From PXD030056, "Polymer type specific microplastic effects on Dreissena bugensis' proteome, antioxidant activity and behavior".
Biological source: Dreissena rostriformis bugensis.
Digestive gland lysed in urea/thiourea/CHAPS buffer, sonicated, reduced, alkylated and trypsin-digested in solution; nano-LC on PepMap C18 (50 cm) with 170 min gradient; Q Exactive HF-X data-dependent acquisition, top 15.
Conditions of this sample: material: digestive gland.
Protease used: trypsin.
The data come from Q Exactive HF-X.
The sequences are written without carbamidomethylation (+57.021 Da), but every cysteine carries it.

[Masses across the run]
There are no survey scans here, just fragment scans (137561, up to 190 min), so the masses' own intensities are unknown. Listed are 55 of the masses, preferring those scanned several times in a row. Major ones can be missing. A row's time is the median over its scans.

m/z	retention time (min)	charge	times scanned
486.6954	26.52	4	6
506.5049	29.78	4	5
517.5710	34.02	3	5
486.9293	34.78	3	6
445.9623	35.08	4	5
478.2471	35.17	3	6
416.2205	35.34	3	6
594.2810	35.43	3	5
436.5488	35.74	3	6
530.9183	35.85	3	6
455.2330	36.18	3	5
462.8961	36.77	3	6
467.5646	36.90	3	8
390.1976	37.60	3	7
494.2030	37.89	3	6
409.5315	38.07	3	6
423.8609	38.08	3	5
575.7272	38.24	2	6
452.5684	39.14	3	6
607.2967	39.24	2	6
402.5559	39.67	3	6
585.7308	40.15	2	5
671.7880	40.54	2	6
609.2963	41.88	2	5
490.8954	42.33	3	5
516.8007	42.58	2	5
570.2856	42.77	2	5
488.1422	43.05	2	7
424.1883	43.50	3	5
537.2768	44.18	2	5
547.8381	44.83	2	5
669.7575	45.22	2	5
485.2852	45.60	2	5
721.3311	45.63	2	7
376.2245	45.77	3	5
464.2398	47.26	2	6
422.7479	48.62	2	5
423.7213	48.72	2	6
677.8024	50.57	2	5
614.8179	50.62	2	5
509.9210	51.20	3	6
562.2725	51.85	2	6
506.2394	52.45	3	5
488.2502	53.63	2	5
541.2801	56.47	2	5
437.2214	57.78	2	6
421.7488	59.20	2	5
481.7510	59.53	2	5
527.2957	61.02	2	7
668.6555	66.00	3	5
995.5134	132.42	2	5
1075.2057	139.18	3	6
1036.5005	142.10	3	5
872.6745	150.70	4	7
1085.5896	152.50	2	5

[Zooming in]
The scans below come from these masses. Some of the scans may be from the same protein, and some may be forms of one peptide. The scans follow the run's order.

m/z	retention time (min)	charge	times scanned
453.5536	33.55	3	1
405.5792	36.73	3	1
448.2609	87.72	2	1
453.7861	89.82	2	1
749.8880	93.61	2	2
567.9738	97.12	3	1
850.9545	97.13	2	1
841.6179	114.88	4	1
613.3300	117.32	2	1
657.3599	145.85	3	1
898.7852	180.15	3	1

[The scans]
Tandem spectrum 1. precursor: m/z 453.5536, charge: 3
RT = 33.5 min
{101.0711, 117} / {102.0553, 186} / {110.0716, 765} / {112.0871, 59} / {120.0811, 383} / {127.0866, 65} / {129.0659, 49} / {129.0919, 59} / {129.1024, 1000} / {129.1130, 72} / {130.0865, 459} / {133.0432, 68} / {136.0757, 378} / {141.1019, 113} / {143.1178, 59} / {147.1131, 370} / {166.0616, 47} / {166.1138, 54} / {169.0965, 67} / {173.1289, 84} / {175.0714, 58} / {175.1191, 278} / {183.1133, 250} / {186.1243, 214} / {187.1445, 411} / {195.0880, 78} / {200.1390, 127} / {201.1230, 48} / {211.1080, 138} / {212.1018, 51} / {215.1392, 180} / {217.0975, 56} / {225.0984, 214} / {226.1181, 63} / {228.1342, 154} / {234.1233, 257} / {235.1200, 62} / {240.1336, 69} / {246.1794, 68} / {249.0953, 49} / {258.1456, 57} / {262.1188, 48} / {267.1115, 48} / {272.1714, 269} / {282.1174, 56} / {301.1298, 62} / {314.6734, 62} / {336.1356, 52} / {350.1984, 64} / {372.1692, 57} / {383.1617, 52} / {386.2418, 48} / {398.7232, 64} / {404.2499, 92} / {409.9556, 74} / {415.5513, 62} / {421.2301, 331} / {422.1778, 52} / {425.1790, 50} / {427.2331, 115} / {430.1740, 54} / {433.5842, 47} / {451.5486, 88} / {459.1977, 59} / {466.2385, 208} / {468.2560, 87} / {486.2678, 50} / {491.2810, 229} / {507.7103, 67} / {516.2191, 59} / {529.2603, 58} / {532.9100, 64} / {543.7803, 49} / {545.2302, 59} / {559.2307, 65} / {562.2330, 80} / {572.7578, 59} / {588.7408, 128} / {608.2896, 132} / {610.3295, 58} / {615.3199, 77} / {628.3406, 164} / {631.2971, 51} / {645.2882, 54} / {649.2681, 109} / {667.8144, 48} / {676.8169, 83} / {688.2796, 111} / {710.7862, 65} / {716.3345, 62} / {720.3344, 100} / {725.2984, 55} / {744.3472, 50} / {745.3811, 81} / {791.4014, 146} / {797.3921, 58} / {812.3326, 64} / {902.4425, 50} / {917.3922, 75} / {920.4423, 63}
Suggested sequence: TLLNTQEHCSR
Estimated confidence: 0.99
Labelled peaks: immonium Q (101.07); immonium E (102.06); immonium H (110.07); immonium R-NH3 (112.09); immonium R (129.11); immonium C(cam) (133.04); y1 (175.12); a2 (187.14); b2 (215.14); y5-NH3++ (336.14); y3 (422.18); y7++ (459.20); y8-NH3++ (507.71); y8++ (516.22); y4 (559.23); y9++ (572.76); y5 (688.28); y7 (917.39); b8-NH3 (920.44)

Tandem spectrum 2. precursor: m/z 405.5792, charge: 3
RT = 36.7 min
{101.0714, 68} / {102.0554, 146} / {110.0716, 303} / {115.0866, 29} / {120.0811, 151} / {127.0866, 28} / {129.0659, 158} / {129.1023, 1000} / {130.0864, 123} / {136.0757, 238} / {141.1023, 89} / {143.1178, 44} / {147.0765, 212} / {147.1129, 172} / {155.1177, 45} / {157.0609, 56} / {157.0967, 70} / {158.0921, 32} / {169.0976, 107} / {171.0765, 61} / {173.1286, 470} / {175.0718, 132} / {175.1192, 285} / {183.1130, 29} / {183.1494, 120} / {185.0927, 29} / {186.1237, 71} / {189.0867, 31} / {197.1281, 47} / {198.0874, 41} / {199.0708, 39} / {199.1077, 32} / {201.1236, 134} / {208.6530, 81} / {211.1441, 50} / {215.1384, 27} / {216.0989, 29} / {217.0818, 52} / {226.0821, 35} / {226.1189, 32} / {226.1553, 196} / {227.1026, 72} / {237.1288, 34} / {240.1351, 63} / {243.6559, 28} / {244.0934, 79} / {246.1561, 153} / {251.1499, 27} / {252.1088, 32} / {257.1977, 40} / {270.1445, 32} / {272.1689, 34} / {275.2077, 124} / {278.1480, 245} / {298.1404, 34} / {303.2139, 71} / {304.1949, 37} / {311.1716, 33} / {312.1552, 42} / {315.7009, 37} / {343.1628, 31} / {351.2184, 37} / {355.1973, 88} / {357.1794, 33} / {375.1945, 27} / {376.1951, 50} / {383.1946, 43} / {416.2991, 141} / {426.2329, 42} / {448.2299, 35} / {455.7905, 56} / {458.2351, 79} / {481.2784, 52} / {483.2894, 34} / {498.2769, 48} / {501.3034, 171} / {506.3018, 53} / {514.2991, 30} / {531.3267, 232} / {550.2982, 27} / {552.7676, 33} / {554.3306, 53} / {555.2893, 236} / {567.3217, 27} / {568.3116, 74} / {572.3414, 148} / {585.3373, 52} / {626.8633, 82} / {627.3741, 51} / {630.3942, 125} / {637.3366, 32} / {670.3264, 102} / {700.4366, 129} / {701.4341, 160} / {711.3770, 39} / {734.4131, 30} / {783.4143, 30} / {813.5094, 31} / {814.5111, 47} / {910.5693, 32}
Suggested sequence: GKQSLAVDLKR
Estimated confidence: 0.98
Labelled peaks: immonium Q (101.07); y1-NH3 (158.09); b2-NH3 (169.10); y1 (175.12); b2 (186.12); y3++ (208.65); y2 (303.21); y5++ (315.70); y6++ (351.22); y3 (416.30); y9-H2O++ (506.30); b5 (514.30); y4 (531.33); b6-H2O (567.32); b6-NH3 (568.31); b6 (585.34); y5 (630.39); y6 (701.43); y7 (814.51)

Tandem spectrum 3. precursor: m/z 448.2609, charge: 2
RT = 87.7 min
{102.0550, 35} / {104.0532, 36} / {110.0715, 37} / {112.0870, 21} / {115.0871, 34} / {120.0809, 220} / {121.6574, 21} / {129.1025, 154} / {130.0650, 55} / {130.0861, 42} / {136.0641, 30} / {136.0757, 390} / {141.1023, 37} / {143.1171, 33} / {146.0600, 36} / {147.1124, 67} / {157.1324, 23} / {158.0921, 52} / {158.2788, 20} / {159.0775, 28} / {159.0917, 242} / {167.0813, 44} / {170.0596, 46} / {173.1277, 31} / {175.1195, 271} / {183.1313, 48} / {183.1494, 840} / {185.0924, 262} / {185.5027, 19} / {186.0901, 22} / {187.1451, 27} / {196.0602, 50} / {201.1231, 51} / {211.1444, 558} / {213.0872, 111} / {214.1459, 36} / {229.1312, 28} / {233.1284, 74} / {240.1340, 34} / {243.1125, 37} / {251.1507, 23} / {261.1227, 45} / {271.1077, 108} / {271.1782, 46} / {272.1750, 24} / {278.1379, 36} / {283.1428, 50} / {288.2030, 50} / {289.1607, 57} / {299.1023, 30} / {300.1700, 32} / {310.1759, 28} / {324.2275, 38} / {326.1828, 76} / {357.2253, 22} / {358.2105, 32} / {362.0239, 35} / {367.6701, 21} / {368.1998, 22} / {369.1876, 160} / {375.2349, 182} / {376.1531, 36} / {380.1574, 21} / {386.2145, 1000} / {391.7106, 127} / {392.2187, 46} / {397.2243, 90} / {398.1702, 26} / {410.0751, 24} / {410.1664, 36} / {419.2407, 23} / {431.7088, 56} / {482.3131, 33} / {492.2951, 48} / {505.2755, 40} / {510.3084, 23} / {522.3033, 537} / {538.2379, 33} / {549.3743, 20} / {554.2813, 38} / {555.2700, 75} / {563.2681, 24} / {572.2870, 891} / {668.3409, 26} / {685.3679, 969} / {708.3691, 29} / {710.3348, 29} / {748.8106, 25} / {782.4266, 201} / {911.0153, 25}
Suggested sequence: LPIWPGGR
Estimated confidence: 0.99
Labelled peaks: immonium R-NH3 (112.09); y1-NH3 (158.09); immonium W (159.09); y1 (175.12); a2 (183.15); b2 (211.14); int. IW-CO (272.18); y5-NH3++ (278.14); y3 (289.16); int. IW (300.17); b3 (324.23); y4-NH3 (369.19); y4 (386.21); int. PIW (397.22); a4 (482.31); b4-H2O (492.30); b4 (510.31); y5-NH3 (555.27); y5 (572.29); y6-NH3 (668.34); y6 (685.37); y7 (782.43)

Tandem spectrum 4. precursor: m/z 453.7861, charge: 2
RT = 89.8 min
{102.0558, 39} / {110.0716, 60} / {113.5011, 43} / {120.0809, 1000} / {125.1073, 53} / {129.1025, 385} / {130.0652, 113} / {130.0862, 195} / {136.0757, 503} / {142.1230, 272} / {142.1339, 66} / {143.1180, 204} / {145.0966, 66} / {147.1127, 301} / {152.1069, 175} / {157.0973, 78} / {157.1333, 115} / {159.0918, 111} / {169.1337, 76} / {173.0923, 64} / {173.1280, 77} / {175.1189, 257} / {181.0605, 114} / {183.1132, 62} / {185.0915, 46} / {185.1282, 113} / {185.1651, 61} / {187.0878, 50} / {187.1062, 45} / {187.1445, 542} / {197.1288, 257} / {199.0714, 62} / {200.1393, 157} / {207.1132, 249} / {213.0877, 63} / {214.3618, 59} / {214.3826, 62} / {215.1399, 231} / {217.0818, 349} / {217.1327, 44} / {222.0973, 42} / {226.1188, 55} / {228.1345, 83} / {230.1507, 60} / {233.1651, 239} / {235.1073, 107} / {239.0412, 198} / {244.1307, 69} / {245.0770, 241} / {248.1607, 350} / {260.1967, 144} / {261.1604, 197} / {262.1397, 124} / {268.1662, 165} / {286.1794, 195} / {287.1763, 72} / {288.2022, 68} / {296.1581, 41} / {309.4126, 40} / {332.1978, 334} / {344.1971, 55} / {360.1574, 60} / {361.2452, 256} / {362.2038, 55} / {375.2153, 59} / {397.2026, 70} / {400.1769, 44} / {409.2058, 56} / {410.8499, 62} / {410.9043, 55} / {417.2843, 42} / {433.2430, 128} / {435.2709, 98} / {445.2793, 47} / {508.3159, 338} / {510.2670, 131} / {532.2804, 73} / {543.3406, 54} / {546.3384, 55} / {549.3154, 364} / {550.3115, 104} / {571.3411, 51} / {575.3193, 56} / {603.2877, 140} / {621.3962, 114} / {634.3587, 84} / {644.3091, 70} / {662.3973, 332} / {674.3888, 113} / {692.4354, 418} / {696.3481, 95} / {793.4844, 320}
Suggested sequence: LTAIFLTK
Estimated confidence: 0.98
Labelled peaks: immonium F (120.08); y1-H2O (129.10); y1-NH3 (130.09); y1 (147.11); a2 (187.14); b2-H2O (197.13); b2 (215.14); y2-H2O (230.15); y2 (248.16); b3-H2O (268.17); b3 (286.18); int. AIF (332.20); y3 (361.25); int. TAIF (433.24); p-NH3++ (445.28); y4 (508.32); b5 (546.34); y5 (621.40); y6 (692.44); y7 (793.48)

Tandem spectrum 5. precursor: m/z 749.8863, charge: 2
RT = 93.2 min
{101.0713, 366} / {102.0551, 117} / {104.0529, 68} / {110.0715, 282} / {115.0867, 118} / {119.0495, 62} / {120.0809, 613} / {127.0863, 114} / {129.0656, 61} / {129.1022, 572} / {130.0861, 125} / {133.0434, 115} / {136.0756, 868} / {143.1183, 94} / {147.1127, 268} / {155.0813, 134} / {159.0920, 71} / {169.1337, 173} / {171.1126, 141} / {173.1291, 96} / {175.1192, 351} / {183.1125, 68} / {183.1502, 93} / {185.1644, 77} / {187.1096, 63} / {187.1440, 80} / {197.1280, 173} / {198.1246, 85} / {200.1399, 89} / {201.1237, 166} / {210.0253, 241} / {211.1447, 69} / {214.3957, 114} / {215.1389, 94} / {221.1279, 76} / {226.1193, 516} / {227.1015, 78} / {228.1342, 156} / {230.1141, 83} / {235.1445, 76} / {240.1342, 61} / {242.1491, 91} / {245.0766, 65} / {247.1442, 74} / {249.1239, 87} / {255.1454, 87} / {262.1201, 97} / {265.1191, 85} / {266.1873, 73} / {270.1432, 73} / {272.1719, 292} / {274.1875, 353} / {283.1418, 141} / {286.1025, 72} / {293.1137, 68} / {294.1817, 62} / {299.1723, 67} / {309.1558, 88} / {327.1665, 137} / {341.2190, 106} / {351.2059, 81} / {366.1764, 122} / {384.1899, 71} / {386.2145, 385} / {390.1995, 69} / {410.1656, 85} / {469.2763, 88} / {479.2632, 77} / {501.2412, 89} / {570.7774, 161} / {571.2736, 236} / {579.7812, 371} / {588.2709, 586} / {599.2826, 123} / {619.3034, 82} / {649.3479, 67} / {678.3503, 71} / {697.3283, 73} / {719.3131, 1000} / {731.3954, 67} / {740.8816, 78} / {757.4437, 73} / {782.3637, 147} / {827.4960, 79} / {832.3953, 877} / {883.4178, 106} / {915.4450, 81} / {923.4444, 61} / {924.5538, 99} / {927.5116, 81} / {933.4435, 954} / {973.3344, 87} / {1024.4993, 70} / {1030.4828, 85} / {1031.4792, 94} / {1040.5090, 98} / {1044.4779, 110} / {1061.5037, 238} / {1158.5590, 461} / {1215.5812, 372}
Suggested sequence: LGLGPQTLMSDNPR
Estimated confidence: 0.99
Labelled peaks: immonium Q (101.07); immonium M (104.05); int. GP-CO (127.09); a2 (143.12); int. GP (155.08); b2 (171.11); y1 (175.12); int. TL-CO (187.14); int. TL-H2O (197.13); int. PQ-CO (198.12); int. TL (215.14); int. PQ (226.12); int. GLG (228.13); int. QT (230.11); y2-NH3 (255.15); b3-H2O (266.19); y2 (272.17); int. GPQ (283.14); int. PQT-H2O (309.16); int. PQT (327.17); b4 (341.22); int. GPQT (384.19); y3 (386.21); y4 (501.24); y10-H2O++ (570.78); y10-NH3++ (571.27); y10++ (579.78); y5 (588.27); y11-H2O++ (599.28); y6 (719.31); p-H2O++ (740.88); y7 (832.40); y8 (933.44); y9-NH3 (1044.48); y9 (1061.50); y10 (1158.56); y11 (1215.58)

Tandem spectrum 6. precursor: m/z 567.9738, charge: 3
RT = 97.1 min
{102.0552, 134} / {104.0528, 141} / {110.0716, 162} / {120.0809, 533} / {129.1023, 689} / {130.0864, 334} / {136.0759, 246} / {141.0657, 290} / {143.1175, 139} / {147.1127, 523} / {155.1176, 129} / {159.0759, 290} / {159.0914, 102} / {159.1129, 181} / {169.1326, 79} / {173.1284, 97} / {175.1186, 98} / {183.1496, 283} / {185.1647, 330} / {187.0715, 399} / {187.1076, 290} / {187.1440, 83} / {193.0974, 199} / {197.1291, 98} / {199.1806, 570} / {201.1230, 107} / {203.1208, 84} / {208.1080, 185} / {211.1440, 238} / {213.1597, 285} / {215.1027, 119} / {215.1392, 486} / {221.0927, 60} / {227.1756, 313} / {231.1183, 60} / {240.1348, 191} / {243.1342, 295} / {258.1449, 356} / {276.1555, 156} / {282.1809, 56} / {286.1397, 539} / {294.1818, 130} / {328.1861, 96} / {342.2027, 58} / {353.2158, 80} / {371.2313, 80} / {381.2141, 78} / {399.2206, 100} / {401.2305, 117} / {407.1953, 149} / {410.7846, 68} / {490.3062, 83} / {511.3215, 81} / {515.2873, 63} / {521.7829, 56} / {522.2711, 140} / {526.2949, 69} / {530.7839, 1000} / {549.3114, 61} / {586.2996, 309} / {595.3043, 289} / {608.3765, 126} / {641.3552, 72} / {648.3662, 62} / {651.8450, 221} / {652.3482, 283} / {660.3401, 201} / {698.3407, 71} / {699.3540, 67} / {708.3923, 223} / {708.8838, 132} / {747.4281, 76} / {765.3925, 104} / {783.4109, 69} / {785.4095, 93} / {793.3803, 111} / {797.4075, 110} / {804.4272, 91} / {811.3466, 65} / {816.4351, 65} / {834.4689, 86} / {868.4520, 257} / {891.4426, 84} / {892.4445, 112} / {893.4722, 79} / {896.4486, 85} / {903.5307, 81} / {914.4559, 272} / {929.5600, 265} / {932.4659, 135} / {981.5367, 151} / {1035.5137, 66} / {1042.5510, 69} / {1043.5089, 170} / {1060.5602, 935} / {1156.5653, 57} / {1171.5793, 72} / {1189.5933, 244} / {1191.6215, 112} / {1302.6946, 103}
Suggested sequence: ADVLIEPFRPGVMEK with an M+1 precursor
Estimated confidence: 0.99
Labelled peaks: immonium E (102.06); immonium M (104.05); immonium F (120.08); y1-H2O (129.10); y1-NH3 (130.09); y1 (147.11); a2 (159.08); int. VL-CO (185.16); b2 (187.07); int. DV-CO (187.11); int. LI-CO (199.18); int. VM-CO (203.12); int. VL (213.16); int. DV (215.10); int. IE-CO (215.14); int. LI (227.18); int. VM (231.12); int. IE (243.13); a3 (258.14); y2 (276.16); b3 (286.14); int. DVL (328.19); a4 (371.23); b4-H2O (381.21); b4 (399.22); int. PFR (401.23); y3 (407.20); y9-H2O++ (521.78); y9-NH3++ (522.27); y9++ (530.78); y10-H2O++ (586.30); y10++ (595.30); b6 (641.36); y11++ (651.85); y11++ isotope (652.35); y6 (660.34); y12++ (708.39); y7 (816.44); y9-H2O (1042.55); y9 (1060.56); y10-H2O (1171.58); y10 (1189.59); y11 (1302.69)

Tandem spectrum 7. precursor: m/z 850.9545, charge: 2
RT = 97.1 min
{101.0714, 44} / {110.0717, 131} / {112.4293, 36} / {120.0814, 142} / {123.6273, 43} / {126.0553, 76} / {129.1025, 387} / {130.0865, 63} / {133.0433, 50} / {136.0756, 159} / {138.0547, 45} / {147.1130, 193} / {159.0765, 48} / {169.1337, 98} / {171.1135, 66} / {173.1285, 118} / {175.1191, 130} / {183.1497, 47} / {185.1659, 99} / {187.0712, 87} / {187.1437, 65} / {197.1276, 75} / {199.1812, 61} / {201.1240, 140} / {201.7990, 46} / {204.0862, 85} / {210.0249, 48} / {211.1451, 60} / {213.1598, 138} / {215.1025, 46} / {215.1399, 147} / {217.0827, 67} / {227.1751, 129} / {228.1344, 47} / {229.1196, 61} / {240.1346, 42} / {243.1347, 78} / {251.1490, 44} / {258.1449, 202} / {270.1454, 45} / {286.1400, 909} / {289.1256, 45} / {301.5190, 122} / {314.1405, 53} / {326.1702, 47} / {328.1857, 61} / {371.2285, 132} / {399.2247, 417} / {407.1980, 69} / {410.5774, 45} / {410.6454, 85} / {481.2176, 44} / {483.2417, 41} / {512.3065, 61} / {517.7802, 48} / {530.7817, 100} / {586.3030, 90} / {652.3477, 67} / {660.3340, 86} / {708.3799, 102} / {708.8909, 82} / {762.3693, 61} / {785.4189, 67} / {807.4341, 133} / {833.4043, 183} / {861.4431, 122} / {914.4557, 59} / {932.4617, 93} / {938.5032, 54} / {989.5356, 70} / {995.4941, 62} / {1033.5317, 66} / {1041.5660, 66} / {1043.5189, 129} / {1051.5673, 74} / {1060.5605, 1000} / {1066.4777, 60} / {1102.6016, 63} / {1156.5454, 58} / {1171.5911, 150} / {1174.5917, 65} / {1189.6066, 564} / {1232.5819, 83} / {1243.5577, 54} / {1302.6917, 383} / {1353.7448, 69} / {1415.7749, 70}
Suggested sequence: ADVLIEPFRPGVMEK
Estimated confidence: 0.98
Labelled peaks: immonium F (120.08); y1-H2O (129.10); y1-NH3 (130.09); y1 (147.11); a2 (159.08); int. VL-CO (185.17); b2 (187.07); int. LI-CO (199.18); int. VL (213.16); int. DV (215.10); int. IE-CO (215.14); int. LI (227.18); int. IE (243.13); a3 (258.14); b3 (286.14); int. DVL (328.19); a4 (371.23); b4 (399.22); y3 (407.20); b5 (512.31); y9++ (530.78); y10-H2O++ (586.30); y6 (660.33); y12++ (708.38); b9 (1041.57); y9-NH3 (1043.52); y9 (1060.56); y10-H2O (1171.59); y10 (1189.61); y11 (1302.69); y12 (1415.77)

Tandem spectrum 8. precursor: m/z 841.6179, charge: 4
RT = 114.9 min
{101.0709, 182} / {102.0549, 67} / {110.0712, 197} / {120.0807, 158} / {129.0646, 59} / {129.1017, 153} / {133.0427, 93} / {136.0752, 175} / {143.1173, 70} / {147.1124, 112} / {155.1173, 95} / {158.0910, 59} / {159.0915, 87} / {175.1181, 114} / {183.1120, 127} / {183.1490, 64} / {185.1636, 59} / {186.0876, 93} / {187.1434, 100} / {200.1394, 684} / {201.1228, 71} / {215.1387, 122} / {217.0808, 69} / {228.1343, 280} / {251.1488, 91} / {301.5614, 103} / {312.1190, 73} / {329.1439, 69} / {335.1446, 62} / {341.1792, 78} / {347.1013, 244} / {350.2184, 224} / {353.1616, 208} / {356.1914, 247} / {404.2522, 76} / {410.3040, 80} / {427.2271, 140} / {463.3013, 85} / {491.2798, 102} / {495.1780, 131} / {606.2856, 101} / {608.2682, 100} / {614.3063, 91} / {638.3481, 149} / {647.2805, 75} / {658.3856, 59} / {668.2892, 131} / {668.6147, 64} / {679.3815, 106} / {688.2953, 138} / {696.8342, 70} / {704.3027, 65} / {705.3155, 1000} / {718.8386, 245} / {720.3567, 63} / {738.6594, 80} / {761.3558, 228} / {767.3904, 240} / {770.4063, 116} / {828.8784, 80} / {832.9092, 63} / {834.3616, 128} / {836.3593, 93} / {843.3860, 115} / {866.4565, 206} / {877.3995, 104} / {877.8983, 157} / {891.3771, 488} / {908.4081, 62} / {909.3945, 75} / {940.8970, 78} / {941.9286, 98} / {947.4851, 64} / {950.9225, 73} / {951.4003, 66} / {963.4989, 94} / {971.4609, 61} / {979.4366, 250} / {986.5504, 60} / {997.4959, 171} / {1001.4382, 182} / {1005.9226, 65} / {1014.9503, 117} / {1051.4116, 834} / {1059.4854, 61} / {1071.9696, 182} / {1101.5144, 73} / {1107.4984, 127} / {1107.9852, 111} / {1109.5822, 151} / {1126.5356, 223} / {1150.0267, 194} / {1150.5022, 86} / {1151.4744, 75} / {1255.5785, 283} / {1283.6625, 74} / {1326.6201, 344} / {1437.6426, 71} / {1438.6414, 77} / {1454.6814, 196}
Suggested sequence: VLHITDFHWDQEYSEGANAVCGEPLCCR
Estimated confidence: 0.99
Labelled peaks: immonium Q (101.07); immonium E (102.05); immonium H (110.07); immonium F (120.08); int. GA (129.06); immonium C(cam) (133.04); immonium Y (136.08); y1-NH3 (158.09); immonium W (159.09); y1 (175.12); a2 (185.16); int. AN (186.09); int. IT-CO (187.14); int. IT (215.14); int. TD (217.08); int. LH (251.15); y2 (335.14); int. CGE (347.10); b3 (350.22); y5++ (353.16); int. ANAV (356.19); b4 (463.30); y3 (495.18); y4 (608.27); y11++ (668.29); b6 (679.38); y5-NH3 (688.30); b11++ (696.83); y5 (705.32); b19+++ (738.66); b12++ (761.36); y6 (834.36); b14-H2O++ (877.40); b14-NH3++ (877.90); y7 (891.38); b15-H2O++ (941.93); b15++ (950.92); b8 (963.50); b16++ (979.44); b17++ (1014.95); y8 (1051.41); b18++ (1071.97); b19++ (1107.50)

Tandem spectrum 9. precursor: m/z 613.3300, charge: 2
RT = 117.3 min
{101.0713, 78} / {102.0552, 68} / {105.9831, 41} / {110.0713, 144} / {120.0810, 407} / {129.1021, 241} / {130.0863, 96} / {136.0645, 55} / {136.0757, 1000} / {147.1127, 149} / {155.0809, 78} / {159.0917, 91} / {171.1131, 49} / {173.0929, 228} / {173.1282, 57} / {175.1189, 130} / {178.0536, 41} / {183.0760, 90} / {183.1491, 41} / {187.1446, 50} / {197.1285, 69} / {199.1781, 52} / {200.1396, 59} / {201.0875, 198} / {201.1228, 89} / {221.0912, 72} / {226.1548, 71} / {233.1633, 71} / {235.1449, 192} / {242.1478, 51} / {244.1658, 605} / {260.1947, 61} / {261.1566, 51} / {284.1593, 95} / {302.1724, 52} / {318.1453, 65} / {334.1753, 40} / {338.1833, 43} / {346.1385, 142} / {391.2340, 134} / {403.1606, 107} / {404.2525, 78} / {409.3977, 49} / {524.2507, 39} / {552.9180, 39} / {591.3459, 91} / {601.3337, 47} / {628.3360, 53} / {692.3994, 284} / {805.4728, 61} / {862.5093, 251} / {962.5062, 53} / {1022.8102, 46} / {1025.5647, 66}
Suggested sequence: EAYGLTSLFPK
Estimated confidence: 0.90
Labelled peaks: a1 (102.06); immonium F (120.08); y1-H2O (129.10); y1-NH3 (130.09); immonium Y (136.08); y1 (147.11); int. GL (171.11); a2 (173.09); int. SL-CO (173.13); b2-H2O (183.08); b2 (201.09); int. SL (201.12); int. YG (221.09); y2-H2O (226.15); y2 (244.17); int. LTS-H2O (284.16); int. LTS (302.17); int. YGL (334.18); y6-NH3++ (338.18); b3-H2O (346.14); y3 (391.23); b4-H2O (403.16); y5 (591.35); y6 (692.40); y7 (805.47); y8 (862.51); y9 (1025.56)

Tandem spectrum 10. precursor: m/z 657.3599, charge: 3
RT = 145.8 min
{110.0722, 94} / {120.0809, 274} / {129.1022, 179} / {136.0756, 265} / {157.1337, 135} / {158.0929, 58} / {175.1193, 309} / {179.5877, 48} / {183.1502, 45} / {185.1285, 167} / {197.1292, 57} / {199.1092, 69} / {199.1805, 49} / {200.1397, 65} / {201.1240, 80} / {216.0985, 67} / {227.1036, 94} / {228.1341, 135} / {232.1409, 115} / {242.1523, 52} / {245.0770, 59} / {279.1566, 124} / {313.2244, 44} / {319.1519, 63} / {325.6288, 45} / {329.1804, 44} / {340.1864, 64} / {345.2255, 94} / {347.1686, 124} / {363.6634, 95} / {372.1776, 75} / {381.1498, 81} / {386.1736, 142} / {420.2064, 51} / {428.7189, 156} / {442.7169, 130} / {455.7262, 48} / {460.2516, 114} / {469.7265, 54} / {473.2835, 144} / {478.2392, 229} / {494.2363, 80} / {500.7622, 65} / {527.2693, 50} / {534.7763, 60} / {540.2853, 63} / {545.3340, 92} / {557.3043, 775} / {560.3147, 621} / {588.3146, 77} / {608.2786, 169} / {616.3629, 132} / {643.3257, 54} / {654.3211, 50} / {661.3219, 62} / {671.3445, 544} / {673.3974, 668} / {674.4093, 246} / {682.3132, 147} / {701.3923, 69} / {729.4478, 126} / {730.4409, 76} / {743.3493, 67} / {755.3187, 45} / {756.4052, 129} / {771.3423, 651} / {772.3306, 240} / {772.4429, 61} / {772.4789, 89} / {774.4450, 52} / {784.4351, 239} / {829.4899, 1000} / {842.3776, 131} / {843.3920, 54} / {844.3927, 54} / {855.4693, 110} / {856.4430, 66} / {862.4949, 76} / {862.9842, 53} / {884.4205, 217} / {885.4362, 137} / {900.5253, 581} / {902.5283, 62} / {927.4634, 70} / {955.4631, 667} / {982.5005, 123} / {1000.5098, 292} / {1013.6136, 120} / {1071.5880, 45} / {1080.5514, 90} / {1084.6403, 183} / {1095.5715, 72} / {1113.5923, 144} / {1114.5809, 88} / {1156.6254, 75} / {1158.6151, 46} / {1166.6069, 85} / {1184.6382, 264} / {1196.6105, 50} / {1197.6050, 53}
Suggested sequence: AGHDINYIAIAGVLSQLGR with an M+2 precursor
Estimated confidence: 0.99
Labelled peaks: immonium H (110.07); immonium Y (136.08); int. IA-CO (157.13); y1-NH3 (158.09); y1 (175.12); int. IA (185.13); int. IN-CO (200.14); int. LS (201.12); int. SQ (216.10); int. IN (228.13); y2 (232.14); int. QL (242.15); int. LSQ (329.18); y3 (345.23); b4 (381.15); b7++ (386.17); b8++ (442.72); b9-NH3++ (469.73); y4 (473.28); b9++ (478.24); b5 (494.24); b10++ (534.78); y5 (560.31); b6 (608.28); y6 (673.40); a7 (743.35); b7 (771.34); y8 (829.49); b8 (884.42); y9 (900.53); a9 (927.46); b9 (955.46); y10 (1013.61); y11 (1084.64); b12 (1196.61); b12 isotope (1197.61)

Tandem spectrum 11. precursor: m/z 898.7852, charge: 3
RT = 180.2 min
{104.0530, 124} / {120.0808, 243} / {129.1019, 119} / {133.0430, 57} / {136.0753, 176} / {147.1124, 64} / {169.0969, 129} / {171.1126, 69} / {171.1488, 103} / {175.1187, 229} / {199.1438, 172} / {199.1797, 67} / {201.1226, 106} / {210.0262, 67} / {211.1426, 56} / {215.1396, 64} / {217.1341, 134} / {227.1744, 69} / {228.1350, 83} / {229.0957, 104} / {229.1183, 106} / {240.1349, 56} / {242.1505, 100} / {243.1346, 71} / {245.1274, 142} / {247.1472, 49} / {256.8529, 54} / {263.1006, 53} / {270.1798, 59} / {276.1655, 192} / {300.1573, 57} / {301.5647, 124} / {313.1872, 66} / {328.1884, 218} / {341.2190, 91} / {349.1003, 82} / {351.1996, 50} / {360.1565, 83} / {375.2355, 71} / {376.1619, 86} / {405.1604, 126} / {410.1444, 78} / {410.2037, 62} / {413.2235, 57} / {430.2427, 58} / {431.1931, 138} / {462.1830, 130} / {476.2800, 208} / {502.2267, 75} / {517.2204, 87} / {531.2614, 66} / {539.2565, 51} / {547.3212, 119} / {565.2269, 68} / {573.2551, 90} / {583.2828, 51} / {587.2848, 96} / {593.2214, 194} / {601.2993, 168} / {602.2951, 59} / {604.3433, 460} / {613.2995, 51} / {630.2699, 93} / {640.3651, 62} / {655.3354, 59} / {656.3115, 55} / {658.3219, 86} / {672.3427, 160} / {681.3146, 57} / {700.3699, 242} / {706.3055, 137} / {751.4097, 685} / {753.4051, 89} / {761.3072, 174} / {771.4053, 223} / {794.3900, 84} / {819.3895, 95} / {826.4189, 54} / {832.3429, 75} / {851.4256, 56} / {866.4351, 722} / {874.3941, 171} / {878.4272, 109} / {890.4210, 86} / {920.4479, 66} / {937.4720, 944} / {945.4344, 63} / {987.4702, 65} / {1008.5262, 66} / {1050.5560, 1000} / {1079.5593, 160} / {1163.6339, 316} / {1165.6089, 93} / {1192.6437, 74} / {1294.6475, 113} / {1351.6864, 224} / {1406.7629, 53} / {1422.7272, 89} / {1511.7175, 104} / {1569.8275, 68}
Suggested sequence: VVEMAGLAPAPFCGMILADFGATVTR
Estimated confidence: 0.99
Labelled peaks: immonium M (104.05); immonium F (120.08); immonium C(cam) (133.04); int. AP (169.10); int. GL (171.11); a2 (171.15); y1 (175.12); b2 (199.14); int. IL-CO (199.18); int. TV (201.12); int. PF-CO (217.13); int. IL (227.17); int. VE (229.12); int. APA (240.13); int. AGL (242.15); int. PF (245.13); int. DF (263.10); y2 (276.17); int. LAD (300.16); int. AGLA (313.19); b3 (328.19); int. CGM (349.10); int. VEM (360.16); y3 (375.24); int. PFC (405.16); int. VEMA (431.19); int. PFCG (462.18); y4 (476.28); y5 (547.32); b6 (587.28); int. PFCGM (593.22); y6 (604.34); int. PAPFCG (630.27); b7 (700.37); int. PFCGMI (706.31); y7 (751.41); b8-H2O (753.41); b8 (771.41); y8 (866.44); y16++ (878.43); y9-NH3 (920.45); y9 (937.47); y10 (1050.56); y11 (1163.63); b12-H2O (1165.61); y13 (1351.69); y14 (1511.72)

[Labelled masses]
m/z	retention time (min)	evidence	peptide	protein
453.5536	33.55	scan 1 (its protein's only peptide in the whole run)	TLLNTQEHCSR	Uncharacterized protein (A0A9D3YW13) (rests on one peptide)
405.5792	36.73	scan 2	GKQSLAVDLKR	Alpha-methylacyl-CoA racemase (A0A9D4QP61)
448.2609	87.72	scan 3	LPIWPGGR	Alpha-methylacyl-CoA racemase (A0A9D4QP61)
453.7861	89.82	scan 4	LTAIFLTK	Alpha-methylacyl-CoA racemase (A0A9D4QP61)
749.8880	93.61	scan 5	LGLGPQTLMSDNPR	Alpha-methylacyl-CoA racemase (A0A9D4QP61)
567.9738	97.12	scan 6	ADVLIEPFRPGVMEK with an M+1 precursor	Alpha-methylacyl-CoA racemase (A0A9D4QP61)
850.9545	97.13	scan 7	ADVLIEPFRPGVMEK	Alpha-methylacyl-CoA racemase (A0A9D4QP61)
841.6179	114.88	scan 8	VLHITDFHWDQEYSEGANAVCGEPLCCR	Sphingomyelin phosphodiesterase (A0A9D4RXY7)
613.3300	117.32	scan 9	EAYGLTSLFPK	Sphingomyelin phosphodiesterase (A0A9D4RXY7)
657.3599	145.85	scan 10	AGHDINYIAIAGVLSQLGR with an M+2 precursor	Alpha-methylacyl-CoA racemase (A0A9D4QP61)
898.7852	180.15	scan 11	VVEMAGLAPAPFCGMILADFGATVTR	Alpha-methylacyl-CoA racemase (A0A9D4QP61)

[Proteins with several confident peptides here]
- Scans 2, 3, 4, 5, 6, 7, 10 and 11: 7 peptides of Alpha-methylacyl-CoA racemase (DPMN_111575, A0A9D4QP61, Dreissena polymorpha). These scans cover residues 8-33, 54-64, 78-106, 125-143, 206-213 and 273-280 of its 385 residues.
- Scans 8 and 9: 2 peptides of Sphingomyelin phosphodiesterase (DPMN_009325, A0A9D4RXY7, Dreissena polymorpha). These scans cover residues 214-241 and 556-566 of its 621 residues.